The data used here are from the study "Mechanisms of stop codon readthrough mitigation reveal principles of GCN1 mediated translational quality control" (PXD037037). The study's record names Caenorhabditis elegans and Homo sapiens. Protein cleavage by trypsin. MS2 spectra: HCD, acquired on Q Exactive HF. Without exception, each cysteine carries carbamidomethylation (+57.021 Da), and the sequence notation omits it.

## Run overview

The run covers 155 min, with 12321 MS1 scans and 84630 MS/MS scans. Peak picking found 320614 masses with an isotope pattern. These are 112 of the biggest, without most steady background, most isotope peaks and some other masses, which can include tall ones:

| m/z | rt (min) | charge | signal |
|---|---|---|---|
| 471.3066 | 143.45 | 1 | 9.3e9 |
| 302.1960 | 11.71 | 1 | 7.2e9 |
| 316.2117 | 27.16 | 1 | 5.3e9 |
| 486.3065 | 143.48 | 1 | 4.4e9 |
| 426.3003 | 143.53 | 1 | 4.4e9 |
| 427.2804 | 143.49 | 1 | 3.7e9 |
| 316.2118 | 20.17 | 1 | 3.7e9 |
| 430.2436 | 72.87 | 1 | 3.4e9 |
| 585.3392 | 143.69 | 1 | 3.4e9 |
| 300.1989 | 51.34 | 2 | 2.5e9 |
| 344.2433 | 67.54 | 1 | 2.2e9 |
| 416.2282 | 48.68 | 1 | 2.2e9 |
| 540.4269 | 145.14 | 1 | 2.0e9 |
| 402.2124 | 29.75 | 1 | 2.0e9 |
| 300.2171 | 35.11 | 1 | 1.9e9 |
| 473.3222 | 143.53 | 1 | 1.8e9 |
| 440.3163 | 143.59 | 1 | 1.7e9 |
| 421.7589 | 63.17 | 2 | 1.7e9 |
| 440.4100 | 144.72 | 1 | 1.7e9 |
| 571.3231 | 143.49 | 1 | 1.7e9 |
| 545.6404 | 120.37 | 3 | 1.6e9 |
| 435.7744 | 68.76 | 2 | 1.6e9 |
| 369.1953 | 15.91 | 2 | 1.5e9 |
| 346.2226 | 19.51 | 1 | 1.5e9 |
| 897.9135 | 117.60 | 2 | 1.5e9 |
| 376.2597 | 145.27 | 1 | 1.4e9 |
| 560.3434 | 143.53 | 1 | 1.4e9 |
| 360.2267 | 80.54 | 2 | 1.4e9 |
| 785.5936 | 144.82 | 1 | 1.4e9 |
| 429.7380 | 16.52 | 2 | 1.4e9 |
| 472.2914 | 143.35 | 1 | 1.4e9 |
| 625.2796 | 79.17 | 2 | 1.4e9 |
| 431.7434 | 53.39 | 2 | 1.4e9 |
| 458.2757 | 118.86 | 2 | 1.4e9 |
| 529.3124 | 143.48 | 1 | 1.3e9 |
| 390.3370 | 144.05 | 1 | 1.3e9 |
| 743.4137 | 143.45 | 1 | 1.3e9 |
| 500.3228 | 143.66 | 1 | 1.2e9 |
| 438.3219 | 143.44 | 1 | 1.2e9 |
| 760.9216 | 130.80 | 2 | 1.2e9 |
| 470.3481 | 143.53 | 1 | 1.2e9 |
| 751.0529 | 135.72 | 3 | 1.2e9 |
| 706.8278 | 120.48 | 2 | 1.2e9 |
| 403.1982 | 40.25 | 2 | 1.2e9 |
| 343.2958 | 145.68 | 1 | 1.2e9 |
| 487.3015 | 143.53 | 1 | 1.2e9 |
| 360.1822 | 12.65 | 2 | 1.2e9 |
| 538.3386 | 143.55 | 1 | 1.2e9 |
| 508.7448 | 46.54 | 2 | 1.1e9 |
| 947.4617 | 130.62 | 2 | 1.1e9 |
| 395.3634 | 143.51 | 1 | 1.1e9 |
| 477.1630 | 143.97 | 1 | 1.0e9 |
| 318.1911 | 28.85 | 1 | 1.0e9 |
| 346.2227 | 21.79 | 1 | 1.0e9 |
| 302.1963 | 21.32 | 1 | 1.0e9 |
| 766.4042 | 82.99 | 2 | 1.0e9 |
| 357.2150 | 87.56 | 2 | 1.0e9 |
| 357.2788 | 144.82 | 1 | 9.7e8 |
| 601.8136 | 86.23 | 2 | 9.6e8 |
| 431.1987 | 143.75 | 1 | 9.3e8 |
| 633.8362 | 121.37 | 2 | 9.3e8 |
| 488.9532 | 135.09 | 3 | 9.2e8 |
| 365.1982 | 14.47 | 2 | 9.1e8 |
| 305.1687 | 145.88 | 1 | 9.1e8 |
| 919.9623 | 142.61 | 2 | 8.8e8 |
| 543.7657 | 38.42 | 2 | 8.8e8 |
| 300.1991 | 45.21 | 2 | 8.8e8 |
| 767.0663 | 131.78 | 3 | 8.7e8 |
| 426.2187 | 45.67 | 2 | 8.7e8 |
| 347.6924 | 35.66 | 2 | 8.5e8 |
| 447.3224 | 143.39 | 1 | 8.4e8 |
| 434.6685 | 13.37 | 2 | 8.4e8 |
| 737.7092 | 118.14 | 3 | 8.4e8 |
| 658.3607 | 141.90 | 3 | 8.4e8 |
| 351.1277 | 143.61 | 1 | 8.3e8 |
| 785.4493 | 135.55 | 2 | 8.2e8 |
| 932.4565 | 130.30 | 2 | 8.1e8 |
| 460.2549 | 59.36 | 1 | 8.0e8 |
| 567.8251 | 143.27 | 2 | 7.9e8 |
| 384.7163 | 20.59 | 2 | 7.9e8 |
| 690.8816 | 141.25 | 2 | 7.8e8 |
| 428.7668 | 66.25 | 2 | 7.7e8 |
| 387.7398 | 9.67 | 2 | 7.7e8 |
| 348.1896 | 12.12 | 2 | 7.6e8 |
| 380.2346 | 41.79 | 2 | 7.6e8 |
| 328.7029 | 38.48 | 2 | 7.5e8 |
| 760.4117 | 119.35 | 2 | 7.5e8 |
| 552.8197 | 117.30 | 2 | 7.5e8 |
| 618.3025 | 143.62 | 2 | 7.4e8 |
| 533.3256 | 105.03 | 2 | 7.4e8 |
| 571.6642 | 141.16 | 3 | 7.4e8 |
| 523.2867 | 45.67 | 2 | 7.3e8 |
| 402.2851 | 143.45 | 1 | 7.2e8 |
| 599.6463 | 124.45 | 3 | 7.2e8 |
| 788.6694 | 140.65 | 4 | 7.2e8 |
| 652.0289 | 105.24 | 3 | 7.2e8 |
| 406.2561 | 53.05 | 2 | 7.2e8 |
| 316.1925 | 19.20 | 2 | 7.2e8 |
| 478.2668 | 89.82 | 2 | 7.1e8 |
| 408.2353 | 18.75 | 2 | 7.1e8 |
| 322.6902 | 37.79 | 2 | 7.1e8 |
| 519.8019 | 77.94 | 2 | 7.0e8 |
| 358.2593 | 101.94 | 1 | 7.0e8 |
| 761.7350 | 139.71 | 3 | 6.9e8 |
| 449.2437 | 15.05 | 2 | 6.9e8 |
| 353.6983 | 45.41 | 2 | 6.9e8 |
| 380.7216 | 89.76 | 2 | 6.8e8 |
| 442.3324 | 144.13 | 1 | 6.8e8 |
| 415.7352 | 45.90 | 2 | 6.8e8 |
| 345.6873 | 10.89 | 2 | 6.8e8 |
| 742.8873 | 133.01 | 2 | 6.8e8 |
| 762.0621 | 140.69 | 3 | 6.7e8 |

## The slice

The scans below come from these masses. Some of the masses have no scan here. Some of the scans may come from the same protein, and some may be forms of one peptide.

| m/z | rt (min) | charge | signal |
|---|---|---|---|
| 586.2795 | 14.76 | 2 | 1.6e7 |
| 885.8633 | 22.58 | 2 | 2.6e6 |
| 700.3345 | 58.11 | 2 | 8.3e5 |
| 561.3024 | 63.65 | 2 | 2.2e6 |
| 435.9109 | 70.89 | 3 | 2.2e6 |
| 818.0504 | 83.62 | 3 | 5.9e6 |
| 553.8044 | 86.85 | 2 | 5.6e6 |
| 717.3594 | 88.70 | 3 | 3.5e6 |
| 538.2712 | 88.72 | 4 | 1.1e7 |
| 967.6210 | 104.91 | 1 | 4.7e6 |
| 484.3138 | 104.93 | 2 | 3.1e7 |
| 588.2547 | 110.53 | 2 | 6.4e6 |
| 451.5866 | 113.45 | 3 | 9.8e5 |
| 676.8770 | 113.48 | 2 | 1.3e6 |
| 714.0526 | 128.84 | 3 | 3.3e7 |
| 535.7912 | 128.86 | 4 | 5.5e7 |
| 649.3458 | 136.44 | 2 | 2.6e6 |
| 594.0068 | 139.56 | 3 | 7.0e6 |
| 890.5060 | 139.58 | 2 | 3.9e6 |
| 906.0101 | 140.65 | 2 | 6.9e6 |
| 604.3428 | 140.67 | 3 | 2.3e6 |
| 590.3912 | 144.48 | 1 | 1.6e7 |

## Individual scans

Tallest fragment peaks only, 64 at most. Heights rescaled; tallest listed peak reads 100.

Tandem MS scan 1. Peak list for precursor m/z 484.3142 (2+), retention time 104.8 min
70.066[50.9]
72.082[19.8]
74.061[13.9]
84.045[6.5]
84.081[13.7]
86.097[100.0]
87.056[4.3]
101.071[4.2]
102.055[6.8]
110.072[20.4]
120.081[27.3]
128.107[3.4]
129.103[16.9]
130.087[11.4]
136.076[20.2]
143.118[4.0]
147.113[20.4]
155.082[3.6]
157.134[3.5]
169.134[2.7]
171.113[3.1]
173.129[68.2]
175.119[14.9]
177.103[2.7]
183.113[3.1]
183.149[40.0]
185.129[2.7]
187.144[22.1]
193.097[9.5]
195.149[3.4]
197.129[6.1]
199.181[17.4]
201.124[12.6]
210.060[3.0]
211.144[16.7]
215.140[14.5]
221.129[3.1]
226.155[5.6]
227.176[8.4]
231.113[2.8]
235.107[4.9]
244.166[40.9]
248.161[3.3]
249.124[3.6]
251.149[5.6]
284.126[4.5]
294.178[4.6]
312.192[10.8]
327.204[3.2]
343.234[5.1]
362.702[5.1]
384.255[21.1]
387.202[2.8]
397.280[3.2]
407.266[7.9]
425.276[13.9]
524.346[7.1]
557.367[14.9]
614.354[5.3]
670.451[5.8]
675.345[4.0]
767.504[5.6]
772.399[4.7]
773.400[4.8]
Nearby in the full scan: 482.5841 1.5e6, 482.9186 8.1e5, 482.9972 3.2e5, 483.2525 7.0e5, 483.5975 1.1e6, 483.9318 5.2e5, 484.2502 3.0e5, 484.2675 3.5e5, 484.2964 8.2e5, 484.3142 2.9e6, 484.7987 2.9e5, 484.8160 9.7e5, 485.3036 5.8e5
Candidates:
* SIPITIVPK - 0.99
From: SHSP domain-containing protein (hsp-17, Q20660)
Peak identities:
86.097	imm(L/I)
173.129	a2
70.066	imm(P)
244.166	y2
183.149	int(IP-CO)
187.144	int(IT-CO)
384.255	y7++
147.113	y1
72.082	imm(V)
129.103	y1-H2O
211.144	int(IP)
557.367	y5
215.140	int(IT)
74.061	imm(T)
425.276	int(IPIT)
84.081	imm(K-NH3)
201.124	b2
130.087	y1-NH3
312.192	int(PIT)
524.346	int(PITIV)
197.129	int(VP)
670.451	y6
226.155	y2-H2O
767.504	y7
343.234	y3
183.113	b2-H2O
169.134	int(VP-CO)

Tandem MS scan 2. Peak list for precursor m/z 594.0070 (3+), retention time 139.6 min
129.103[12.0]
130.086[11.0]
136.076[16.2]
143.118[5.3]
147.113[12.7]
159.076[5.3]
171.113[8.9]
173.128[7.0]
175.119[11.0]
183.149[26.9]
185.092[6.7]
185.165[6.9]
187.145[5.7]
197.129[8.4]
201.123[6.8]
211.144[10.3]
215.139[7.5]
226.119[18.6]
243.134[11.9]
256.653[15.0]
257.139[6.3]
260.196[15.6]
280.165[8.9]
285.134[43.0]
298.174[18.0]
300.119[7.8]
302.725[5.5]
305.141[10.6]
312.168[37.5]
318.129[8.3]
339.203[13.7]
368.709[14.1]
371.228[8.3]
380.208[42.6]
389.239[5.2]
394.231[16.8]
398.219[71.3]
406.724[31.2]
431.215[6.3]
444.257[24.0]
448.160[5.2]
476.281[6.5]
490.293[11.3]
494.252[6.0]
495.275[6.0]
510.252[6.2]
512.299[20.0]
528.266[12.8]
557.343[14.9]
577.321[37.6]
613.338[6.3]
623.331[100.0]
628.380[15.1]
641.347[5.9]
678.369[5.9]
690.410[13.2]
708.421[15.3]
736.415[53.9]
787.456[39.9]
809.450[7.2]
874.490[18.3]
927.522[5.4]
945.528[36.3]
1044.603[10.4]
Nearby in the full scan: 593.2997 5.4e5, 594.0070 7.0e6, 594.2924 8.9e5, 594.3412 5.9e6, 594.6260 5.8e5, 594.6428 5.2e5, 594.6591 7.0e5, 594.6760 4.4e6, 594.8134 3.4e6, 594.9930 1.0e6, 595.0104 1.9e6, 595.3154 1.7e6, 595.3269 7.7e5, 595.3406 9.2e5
Candidates:
* HFLPQIVASPISTELK - 0.99
From: Small ribosomal subunit protein uS5m (mrps-5, Q93425)
Peak identities:
623.331	b5
398.219	b3
736.415	b6
285.134	b2
380.208	b3-H2O
787.456	y7
577.321	y5
312.168	b5++
945.528	y9
183.149	int(LP-CO)
226.119	int(PQ)
874.490	y8
298.174	int(SPI)
394.231	y7++
260.196	y2
708.421	a6
368.709	b6++
339.203	int(LPQ)
690.410	y6
528.266	int(PISTE)
147.113	y1
129.103	y1-H2O
243.134	int(EL)
490.293	y4
130.086	y1-NH3
1044.603	y10
211.144	int(LP)
171.113	int(VA)
280.165	int(SPI-H2O)
318.129	int(STE)
371.228	y3-H2O
300.119	int(STE-H2O)
215.139	int(EL-CO)
173.128	int(IS-CO)
201.123	int(IS)
185.092	int(SP)
431.215	int(ISTE)
257.139	a2
495.275	b4
641.347	int(PISTEL)
927.522	y9-H2O
143.118	int(VA-CO)
159.076	int(AS)
389.239	y3

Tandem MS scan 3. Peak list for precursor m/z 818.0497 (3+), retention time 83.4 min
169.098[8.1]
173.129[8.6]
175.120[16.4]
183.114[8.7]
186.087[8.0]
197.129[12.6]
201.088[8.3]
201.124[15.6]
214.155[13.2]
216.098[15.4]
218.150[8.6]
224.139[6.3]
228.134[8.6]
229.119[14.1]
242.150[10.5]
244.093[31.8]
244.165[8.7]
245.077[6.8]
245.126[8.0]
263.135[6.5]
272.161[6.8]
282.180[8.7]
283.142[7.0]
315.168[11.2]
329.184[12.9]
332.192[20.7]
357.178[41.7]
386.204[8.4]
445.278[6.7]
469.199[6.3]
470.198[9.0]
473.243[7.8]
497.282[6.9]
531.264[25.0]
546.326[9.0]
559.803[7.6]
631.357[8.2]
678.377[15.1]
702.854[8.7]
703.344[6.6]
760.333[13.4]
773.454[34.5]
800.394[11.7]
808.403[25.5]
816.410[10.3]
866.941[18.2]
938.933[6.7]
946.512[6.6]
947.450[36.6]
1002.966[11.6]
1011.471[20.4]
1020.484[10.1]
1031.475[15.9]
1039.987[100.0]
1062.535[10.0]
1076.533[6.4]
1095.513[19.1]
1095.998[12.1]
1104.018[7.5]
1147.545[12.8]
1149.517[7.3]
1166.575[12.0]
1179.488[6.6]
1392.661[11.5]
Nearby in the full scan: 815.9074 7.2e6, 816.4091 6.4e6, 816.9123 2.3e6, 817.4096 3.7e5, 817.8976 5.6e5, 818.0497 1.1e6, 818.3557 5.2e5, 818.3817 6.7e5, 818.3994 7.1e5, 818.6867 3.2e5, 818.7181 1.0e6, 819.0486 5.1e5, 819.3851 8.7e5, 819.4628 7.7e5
Candidates:
* TGSQGQ[Deamidated]CTQVRVEFINDQNNR - 0.75
* TGSQGQCTQ[Deamidated]VRVEFINDQNNR - 0.20
The peaks do not settle the modification site.
From: Small ribosomal subunit protein eS28 (rps-28, Q95Y04)
Peak identities under the best match:
1039.987	y17++
531.264	y4
1011.471	y16++
1095.513	y18-NH3++
866.941	y14++
175.120	y1
1031.475	y17-NH3++
760.333	y6
329.184	int(TQV)
1147.545	y19++
1002.966	y16-NH3++
816.410	y13++
1020.484	y8
702.854	y11++
1104.018	y18++

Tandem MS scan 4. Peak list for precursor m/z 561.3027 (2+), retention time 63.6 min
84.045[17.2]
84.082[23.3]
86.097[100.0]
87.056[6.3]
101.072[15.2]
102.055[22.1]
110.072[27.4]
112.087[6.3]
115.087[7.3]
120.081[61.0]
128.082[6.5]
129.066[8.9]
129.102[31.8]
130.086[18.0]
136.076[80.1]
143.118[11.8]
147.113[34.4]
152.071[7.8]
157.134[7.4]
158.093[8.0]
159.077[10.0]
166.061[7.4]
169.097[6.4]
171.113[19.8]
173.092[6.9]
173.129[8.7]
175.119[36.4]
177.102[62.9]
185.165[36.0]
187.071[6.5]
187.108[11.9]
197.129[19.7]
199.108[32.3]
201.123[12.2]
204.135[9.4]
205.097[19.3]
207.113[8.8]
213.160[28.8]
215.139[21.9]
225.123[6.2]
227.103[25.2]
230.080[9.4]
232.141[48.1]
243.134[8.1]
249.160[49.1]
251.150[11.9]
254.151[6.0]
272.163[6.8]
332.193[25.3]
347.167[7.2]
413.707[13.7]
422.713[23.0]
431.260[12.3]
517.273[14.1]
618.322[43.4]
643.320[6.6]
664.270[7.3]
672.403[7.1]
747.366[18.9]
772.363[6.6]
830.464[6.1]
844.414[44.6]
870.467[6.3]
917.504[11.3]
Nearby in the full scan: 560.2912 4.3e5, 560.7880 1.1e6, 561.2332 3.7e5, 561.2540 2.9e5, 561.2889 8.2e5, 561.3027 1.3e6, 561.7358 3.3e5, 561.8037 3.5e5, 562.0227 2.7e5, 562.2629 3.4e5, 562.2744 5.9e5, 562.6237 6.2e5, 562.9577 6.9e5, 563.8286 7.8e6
Candidates:
* GFSGTQLVGQK - 0.99
From: Small ribosomal subunit protein uS5m (mrps-5, Q93425)
Peak identities:
86.097	imm(L/I)
177.102	a2
120.081	imm(F)
147.113	y1
129.102	y1-H2O
332.193	y3
84.082	imm(K-NH3)
205.097	b2
130.086	y1-NH3
84.045	imm(Q-NH3)
101.072	imm(Q)
431.260	y4
917.504	y9
672.403	y6
Likely co-fragmented peptide: YIPETGIDGR, charge 2, m/z 560.79; its peaks: y1 175.119, y2 232.141, y3 347.167, y5 517.273, y6 618.322, y7 747.366, y8 844.414

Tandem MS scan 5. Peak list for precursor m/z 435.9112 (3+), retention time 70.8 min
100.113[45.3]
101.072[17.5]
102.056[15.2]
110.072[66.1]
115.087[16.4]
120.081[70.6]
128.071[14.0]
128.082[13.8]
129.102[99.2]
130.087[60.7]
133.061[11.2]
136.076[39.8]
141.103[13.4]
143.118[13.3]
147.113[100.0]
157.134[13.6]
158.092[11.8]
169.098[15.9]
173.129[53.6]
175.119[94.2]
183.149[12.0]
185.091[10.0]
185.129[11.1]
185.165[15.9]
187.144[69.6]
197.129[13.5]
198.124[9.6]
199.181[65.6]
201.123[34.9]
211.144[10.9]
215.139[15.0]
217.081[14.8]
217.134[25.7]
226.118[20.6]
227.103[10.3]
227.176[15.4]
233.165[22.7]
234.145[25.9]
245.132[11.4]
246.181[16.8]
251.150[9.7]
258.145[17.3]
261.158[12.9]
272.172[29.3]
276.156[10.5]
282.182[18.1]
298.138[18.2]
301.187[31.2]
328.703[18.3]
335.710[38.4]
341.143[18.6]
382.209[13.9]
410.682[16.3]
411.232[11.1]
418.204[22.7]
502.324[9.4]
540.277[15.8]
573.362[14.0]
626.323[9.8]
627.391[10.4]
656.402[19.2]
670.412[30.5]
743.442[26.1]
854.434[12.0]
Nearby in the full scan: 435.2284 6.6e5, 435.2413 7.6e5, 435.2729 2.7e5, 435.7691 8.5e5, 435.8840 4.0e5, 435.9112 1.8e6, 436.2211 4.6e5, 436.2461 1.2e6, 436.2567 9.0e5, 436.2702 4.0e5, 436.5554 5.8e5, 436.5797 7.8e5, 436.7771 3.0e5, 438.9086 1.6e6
Candidates:
* ILPQDLHDNLK - 0.90
From: ATP-dependent RNA helicase glh-4 (glh-4, O76743)
Peak identities:
147.113	y1
129.102	y1-H2O
110.072	imm(H)
199.181	a2
130.087	y1-NH3
341.143	int(PQD)
101.072	imm(Q)
540.277	y9++
227.176	b2
854.434	y7
626.323	y5

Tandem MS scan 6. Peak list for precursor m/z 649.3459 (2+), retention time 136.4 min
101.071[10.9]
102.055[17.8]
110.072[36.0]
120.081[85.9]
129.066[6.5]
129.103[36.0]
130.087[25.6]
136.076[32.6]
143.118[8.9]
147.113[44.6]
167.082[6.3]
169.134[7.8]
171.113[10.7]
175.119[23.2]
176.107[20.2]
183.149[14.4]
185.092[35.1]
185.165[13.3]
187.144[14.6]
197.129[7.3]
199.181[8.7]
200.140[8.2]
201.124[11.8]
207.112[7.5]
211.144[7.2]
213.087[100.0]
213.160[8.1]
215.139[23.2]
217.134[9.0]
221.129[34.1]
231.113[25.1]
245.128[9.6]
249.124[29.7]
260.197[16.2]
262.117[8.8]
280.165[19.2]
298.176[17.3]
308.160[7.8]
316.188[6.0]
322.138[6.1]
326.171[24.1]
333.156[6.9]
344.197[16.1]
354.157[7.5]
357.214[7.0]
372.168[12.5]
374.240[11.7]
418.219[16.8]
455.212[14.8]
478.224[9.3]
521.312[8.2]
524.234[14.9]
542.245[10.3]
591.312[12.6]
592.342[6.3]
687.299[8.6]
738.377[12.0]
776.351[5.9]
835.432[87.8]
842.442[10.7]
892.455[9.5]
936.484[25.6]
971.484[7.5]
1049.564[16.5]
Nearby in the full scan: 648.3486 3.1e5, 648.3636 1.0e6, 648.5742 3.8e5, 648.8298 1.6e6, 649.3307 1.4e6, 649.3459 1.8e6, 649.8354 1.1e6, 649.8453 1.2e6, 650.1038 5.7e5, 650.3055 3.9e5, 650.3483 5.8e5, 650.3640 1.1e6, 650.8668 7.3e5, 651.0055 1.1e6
Candidates:
* FTITPFLSSER - 0.99
From: Galectin (lec-12, Q5ZR27)
Peak identities:
835.432	y7
120.081	imm(F)
221.129	a2
249.124	b2
936.484	y8
231.113	b2-H2O
175.119	y1
102.055	imm(E)
298.176	int(TIT-H2O)
418.219	y7++
1049.564	y9
344.197	b3-H2O
591.312	y5
738.377	y6
478.224	y4
316.188	int(TIT)

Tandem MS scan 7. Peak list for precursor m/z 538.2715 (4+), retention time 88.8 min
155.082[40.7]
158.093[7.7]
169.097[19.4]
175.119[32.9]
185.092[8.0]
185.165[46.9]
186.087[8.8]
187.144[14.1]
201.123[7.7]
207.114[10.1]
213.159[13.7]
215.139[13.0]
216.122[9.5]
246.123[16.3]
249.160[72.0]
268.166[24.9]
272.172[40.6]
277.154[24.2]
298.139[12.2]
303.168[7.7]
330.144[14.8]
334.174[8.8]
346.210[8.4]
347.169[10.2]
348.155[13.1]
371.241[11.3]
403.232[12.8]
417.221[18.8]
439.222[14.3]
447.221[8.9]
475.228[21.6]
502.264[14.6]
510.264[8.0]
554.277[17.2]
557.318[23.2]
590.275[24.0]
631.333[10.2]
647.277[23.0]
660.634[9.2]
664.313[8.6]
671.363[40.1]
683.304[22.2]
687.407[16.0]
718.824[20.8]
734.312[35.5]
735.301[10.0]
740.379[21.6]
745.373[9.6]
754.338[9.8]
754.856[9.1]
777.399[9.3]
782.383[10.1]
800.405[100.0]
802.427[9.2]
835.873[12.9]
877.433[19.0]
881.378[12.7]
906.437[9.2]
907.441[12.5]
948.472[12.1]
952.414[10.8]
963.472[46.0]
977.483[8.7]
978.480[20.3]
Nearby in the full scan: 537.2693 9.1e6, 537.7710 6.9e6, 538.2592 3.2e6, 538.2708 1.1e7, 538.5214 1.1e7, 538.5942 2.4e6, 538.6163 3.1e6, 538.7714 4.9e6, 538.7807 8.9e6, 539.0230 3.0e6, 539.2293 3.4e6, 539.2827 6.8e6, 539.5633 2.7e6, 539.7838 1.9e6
Candidates:
* VIPGLYAAGECAAHSVHGANR - 0.99
From: Succinate dehydrogenase [ubiquinone] flavoprotein subunit, mitochondrial (sdha-2, O44954)
Peak identities:
185.165	a2
175.119	y1
268.166	int(IPG)
590.275	y11++
683.304	y13++
740.379	y7
718.824	y14++
877.433	y8
417.221	y4
554.277	y5
502.264	int(PGLYA)
439.222	y8++
213.159	b2
835.873	y16++
948.472	y9
754.338	y15++
334.174	int(GLY)
510.264	y10++
158.093	y1-NH3
Likely co-fragmented peptide: ITPSYVAFSGDQGDR, charge 3, m/z 538.26; its peaks: b2 215.139, y3 347.169, y4 475.228, y6 647.277, y8 881.378, y9 952.414

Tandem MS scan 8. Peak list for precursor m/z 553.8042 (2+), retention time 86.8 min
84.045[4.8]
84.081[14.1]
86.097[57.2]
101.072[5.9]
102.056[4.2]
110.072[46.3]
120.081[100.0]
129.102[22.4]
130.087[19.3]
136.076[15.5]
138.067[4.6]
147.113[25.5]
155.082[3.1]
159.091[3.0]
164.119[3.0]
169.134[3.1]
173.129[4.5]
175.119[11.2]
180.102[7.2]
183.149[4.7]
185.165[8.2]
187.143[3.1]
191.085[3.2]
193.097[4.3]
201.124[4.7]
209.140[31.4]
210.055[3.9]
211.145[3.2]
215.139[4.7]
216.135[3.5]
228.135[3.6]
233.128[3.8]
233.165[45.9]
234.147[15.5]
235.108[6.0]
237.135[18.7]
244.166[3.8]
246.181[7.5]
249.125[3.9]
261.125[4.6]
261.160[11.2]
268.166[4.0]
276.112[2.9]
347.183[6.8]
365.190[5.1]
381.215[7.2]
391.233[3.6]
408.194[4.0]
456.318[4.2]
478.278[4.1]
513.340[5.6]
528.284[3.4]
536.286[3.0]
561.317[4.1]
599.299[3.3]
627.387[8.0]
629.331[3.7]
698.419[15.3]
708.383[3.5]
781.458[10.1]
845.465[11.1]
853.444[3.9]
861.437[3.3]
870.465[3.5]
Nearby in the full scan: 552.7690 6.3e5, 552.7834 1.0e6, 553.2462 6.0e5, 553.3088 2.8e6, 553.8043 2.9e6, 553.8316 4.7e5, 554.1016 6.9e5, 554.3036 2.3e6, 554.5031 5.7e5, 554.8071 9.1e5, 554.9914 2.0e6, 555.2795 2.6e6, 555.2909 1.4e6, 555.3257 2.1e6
Candidates:
* HVQITFFSK - 0.99
From: Ribosome biogenesis protein WDR12 homolog (wdr-12, P91343)
Peak identities:
120.081	imm(F)
86.097	imm(L/I)
110.072	imm(H)
209.140	a2
147.113	y1
129.102	y1-H2O
130.087	y1-NH3
237.135	b2
234.147	y2
84.081	imm(K-NH3)
381.215	y3
347.183	b3-H2O
235.108	int(FS)
101.072	imm(Q)
365.190	b3
84.045	imm(Q-NH3)
215.139	int(IT)
478.278	b4
561.317	b5-H2O
249.125	int(TF)
853.444	y7-NH3
629.331	y5
228.135	int(VQ)
216.135	y2-H2O
708.383	b6-H2O
870.465	y7
528.284	y4
187.143	int(IT-CO)

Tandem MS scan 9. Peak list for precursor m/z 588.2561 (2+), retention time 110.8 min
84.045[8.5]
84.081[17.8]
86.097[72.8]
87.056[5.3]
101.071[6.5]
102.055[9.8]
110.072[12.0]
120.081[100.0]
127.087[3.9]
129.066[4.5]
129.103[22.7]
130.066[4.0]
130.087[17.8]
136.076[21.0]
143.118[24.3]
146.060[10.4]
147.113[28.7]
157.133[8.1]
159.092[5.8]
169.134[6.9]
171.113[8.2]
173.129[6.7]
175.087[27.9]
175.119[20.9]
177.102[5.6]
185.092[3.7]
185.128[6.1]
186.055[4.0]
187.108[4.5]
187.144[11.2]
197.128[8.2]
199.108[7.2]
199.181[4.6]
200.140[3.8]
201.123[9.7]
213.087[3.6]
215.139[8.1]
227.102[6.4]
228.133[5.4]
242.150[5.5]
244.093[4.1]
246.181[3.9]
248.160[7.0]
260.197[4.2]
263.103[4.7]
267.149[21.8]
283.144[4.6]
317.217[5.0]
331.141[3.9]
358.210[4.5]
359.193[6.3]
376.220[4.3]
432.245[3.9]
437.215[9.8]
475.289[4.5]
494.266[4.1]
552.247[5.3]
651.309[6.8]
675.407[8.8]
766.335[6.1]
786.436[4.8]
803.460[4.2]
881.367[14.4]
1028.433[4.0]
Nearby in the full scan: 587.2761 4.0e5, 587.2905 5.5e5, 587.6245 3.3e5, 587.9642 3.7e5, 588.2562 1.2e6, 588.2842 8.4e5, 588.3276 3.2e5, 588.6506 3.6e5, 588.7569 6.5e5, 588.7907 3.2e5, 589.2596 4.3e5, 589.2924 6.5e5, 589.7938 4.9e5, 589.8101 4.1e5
Candidates:
* FFDDVDFDR - 0.99
From: SHSP domain-containing protein (hsp-17, Q20660)
Peak identities:
120.081	imm(F)
267.149	a2
175.119	y1
881.367	y7
437.215	y3
651.309	y5
766.335	y6
552.247	y4
1028.433	y8

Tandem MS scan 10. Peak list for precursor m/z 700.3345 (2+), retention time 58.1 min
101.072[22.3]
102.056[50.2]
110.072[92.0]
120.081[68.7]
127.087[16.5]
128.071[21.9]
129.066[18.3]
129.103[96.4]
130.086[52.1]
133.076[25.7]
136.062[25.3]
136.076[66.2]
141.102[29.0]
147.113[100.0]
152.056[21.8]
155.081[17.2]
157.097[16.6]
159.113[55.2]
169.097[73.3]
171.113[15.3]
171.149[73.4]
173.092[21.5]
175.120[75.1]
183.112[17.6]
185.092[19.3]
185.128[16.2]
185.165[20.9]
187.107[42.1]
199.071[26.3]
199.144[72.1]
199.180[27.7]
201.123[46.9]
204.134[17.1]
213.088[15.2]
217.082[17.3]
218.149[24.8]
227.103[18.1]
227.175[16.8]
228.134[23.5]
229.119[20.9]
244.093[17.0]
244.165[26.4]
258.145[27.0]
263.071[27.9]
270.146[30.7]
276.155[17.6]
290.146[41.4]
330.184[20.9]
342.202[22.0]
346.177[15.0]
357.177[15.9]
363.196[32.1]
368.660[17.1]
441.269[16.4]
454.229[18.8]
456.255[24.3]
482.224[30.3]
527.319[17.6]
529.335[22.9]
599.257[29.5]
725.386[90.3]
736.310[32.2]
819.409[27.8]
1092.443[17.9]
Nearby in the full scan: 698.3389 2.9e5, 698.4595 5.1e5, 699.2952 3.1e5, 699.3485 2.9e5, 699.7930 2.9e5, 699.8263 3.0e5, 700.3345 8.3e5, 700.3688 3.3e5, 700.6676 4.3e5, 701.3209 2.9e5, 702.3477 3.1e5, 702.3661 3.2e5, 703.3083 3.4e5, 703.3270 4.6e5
Candidates:
* SSLFDIHGHDDR via the M+1 peak - 0.40
* LESSEESYAKEK - 0.05
The fragments do not clearly separate these candidates.
From: Ribosome biogenesis protein WDR12 homolog (wdr-12, P91343), if the peptide is right
Peak identities under the best match:
110.072	imm(H)
175.120	y1
120.081	imm(F)
290.146	y2
736.310	y6
270.146	b3-H2O
599.257	y5
368.660	y6++

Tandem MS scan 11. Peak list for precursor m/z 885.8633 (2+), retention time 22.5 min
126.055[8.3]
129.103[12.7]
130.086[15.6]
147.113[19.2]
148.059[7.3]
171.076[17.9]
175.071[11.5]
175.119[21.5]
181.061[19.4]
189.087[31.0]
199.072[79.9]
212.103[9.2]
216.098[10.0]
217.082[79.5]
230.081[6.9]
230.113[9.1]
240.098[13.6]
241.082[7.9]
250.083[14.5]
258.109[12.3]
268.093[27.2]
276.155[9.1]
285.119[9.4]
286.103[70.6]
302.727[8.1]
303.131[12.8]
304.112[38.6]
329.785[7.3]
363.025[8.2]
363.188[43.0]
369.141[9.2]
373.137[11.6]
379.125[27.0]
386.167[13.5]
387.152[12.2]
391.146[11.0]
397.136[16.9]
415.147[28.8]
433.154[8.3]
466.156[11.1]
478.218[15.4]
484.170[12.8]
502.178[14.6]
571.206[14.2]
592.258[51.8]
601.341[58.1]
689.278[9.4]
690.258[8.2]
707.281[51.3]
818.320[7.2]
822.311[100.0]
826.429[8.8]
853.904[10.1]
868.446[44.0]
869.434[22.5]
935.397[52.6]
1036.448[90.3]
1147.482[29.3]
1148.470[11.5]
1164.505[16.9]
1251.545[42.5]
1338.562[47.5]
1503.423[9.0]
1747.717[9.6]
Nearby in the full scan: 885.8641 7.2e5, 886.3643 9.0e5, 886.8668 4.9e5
Candidates:
* ESSESSQTIDDNDSEK - 0.99
From: Calcium/calmodulin-dependent protein kinase type II (unc-43, O62305)
Peak identities:
822.311	y7
1036.448	y9
199.072	b2-H2O
217.082	b2
286.103	b3-H2O
935.397	y8
592.258	y5
707.281	y6
1338.562	y12
363.188	y3
1251.545	y11
304.112	b3
189.087	a2
1147.482	y10-NH3
415.147	b4-H2O
147.113	y1
1164.505	y10
130.086	y1-NH3
478.218	y4
502.178	b5-H2O
303.131	int(SSQ)
129.103	y1-H2O
175.071	int(SS)
391.146	int(SSES)
216.098	int(SQ)
689.278	y6-H2O
285.119	int(SSQ-H2O)
212.103	int(QT-H2O)
230.113	int(QT)
276.155	y2
433.154	b4
690.258	y6-NH3
818.320	b8-H2O

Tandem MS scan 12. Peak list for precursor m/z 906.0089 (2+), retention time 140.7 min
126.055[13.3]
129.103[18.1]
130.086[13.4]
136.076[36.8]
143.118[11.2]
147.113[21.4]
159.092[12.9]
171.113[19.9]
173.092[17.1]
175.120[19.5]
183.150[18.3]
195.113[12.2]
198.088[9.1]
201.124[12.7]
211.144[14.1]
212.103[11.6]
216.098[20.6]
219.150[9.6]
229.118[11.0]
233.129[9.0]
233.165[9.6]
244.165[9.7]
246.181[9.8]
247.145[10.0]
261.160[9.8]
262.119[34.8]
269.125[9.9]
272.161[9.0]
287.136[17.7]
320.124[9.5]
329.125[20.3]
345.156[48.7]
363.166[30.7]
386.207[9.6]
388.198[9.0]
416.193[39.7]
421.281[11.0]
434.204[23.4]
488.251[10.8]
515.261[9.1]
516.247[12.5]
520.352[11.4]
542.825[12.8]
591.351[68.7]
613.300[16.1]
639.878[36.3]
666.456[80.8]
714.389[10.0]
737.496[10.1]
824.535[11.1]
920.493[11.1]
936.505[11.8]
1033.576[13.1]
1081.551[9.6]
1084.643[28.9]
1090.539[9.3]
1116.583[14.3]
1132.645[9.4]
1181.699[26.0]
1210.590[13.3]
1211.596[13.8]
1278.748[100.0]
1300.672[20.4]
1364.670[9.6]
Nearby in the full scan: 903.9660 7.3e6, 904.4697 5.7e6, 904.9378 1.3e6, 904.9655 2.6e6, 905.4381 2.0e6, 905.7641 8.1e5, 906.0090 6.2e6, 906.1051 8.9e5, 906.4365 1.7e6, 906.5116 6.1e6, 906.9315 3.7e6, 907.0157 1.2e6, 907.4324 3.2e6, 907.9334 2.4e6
Candidates:
* FNTAVPPPYSAPPLLVK - 0.99
From: Innexin-12 (inx-12, O01634)
Peak identities:
1278.748	y12
666.456	y6
591.351	y11++
345.156	b3-H2O
416.193	b4-H2O
136.076	imm(Y)
639.878	y12++
262.119	b2
363.166	b3
1084.643	y10
1181.699	y11
434.204	b4
147.113	y1
216.098	int(NT)
171.113	int(AV)
183.150	int(PL-CO)
129.103	y1-H2O
287.136	int(NTA)
173.092	int(TA)
613.300	b6-NH3
211.144	int(PL)
130.086	y1-NH3
542.825	y10++
516.247	b5-NH3
195.113	int(PP)
520.352	int(PPLLV)
143.118	int(AV-CO)
421.281	int(PPLL)
737.496	y7
269.125	int(NTA-H2O)
246.181	y2
386.207	int(NTAV)
515.261	b5-H2O
198.088	int(NT-H2O)
272.161	int(TAV)

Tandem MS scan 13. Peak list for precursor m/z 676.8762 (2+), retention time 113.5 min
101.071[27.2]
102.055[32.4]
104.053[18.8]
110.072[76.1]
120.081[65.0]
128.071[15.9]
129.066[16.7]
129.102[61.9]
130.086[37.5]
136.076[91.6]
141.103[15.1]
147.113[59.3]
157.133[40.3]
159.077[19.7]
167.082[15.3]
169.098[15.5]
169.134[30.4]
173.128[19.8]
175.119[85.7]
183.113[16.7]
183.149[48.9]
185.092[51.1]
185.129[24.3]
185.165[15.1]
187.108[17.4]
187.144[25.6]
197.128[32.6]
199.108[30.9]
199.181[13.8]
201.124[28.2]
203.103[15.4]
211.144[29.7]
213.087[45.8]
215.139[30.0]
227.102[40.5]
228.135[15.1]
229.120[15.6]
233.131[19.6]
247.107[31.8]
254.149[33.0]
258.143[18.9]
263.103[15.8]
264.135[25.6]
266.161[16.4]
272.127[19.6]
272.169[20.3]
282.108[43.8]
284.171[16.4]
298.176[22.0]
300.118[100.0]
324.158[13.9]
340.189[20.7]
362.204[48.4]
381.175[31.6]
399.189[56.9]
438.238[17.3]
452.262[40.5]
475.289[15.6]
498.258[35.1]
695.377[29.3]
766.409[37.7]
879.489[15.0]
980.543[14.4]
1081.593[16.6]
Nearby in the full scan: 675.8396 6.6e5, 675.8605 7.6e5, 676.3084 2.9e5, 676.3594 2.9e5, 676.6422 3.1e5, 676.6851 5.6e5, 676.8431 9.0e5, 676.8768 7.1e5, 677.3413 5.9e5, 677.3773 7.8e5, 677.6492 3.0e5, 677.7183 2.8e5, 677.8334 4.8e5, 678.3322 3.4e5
Candidates:
* GTITTIAGYISQK - 0.99
From: Innexin-12 (inx-12, O01634)
Peak identities:
136.076	imm(Y)
129.102	y1-H2O
147.113	y1
362.204	y3
766.409	y7
130.086	y1-NH3
254.149	b3-H2O
695.377	y6
101.071	imm(Q)
159.077	b2
258.143	y2-NH3
1081.593	y10
475.289	y4
879.489	y8
980.543	y9

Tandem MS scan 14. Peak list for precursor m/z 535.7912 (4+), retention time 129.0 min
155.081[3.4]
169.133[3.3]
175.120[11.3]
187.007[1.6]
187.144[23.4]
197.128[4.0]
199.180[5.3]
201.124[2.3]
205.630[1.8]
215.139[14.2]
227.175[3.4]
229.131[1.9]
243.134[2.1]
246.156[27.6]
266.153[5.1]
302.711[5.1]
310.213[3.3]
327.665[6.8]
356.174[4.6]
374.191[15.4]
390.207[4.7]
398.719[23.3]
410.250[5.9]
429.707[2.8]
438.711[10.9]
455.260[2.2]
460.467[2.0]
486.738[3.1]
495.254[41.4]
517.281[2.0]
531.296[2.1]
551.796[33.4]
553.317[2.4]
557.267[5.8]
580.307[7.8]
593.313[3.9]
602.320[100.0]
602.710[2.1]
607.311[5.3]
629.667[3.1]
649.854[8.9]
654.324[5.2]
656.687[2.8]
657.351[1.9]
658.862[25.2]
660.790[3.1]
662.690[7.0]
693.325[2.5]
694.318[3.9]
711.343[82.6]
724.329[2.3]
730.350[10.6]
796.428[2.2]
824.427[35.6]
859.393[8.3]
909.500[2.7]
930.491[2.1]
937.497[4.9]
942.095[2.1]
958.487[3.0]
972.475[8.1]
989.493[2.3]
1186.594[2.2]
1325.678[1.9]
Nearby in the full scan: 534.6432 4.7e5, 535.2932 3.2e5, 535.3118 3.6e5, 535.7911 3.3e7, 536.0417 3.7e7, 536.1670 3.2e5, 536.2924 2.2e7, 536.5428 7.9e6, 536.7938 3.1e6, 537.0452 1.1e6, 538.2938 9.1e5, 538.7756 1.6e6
Candidates:
* GPVREGDILTLLESEREAR - 0.99
From: Small ribosomal subunit protein eS28 (rps-28, Q95Y04)
Peak identities:
602.320	y10++
711.343	b7
495.254	y8++
824.427	b8
551.796	y9++
246.156	y2
658.862	y11++
187.144	int(LT-CO)
374.191	y6++
215.139	int(LT)
175.120	y1
438.711	y7++
730.350	y6-NH3
649.854	y11-H2O++
859.393	y7-NH3
972.475	y8-NH3
662.690	y17+++
410.250	b4
199.180	int(IL-CO)
654.324	int(PVREGD)
266.153	y4++
356.174	b7++
197.128	int(PV)
694.318	b7-NH3
593.313	y10-H2O++
227.175	int(IL)
155.081	b2
169.133	int(PV-CO)
629.667	y16+++
486.738	y8-NH3++
429.707	y7-H2O++
693.325	b7-H2O
989.493	y8
796.428	a8
243.134	int(LE)
531.296	y4
229.131	y2-NH3
205.630	b4++

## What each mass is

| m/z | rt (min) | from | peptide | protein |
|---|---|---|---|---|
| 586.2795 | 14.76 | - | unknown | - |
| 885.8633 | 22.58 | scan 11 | ESSESSQTIDDNDSEK | unc-43 |
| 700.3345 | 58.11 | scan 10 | SSLFDIHGHDDR via the M+1 peak (only a guess) | wdr-12, if the peptide is right |
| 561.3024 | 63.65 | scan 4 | GFSGTQLVGQK | mrps-5 |
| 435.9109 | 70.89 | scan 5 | ILPQDLHDNLK | glh-4 |
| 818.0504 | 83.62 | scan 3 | TGSQGQ[Deamidated]CTQVRVEFINDQNNR (site uncertain) | rps-28 |
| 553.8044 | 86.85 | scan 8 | HVQITFFSK | wdr-12 |
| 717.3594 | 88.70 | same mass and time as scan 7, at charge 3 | VIPGLYAAGECAAHSVHGANR | sdha-2 |
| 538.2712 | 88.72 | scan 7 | VIPGLYAAGECAAHSVHGANR | sdha-2 |
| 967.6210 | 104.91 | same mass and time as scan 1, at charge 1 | SIPITIVPK | hsp-17 |
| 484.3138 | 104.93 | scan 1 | SIPITIVPK | hsp-17 |
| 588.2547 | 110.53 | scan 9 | FFDDVDFDR | hsp-17 |
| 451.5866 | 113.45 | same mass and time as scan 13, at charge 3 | GTITTIAGYISQK | inx-12 |
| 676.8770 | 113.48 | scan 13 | GTITTIAGYISQK | inx-12 |
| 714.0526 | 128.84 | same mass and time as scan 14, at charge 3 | GPVREGDILTLLESEREAR | rps-28 |
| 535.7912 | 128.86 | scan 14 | GPVREGDILTLLESEREAR | rps-28 |
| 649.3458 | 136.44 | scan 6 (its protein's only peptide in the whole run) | FTITPFLSSER | lec-12 (rests on one peptide) |
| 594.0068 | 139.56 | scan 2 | HFLPQIVASPISTELK | mrps-5 |
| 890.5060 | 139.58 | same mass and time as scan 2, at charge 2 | HFLPQIVASPISTELK | mrps-5 |
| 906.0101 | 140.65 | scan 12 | FNTAVPPPYSAPPLLVK | inx-12 |
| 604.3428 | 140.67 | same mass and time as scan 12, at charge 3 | FNTAVPPPYSAPPLLVK | inx-12 |
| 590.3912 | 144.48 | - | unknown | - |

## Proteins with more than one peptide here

- Scans 1 and 9: 2 peptides of SHSP domain-containing protein (hsp-17, Q20660). These scans cover residues 18-26 and 139-147 of its 149 residues.
- Scans 2 and 4: 2 peptides of Small ribosomal subunit protein uS5m (mrps-5, Q93425). These scans cover residues 127-137 and 315-330 of its 436 residues.
- Scans 3 and 14: 2 peptides of Small ribosomal subunit protein eS28 (rps-28, Q95Y04). These scans cover residues 16-36 and 44-62 of its 65 residues.
- Scans 12 and 13: 2 peptides of Innexin-12 (inx-12, O01634). These scans cover residues 163-175 and 377-393 of its 408 residues.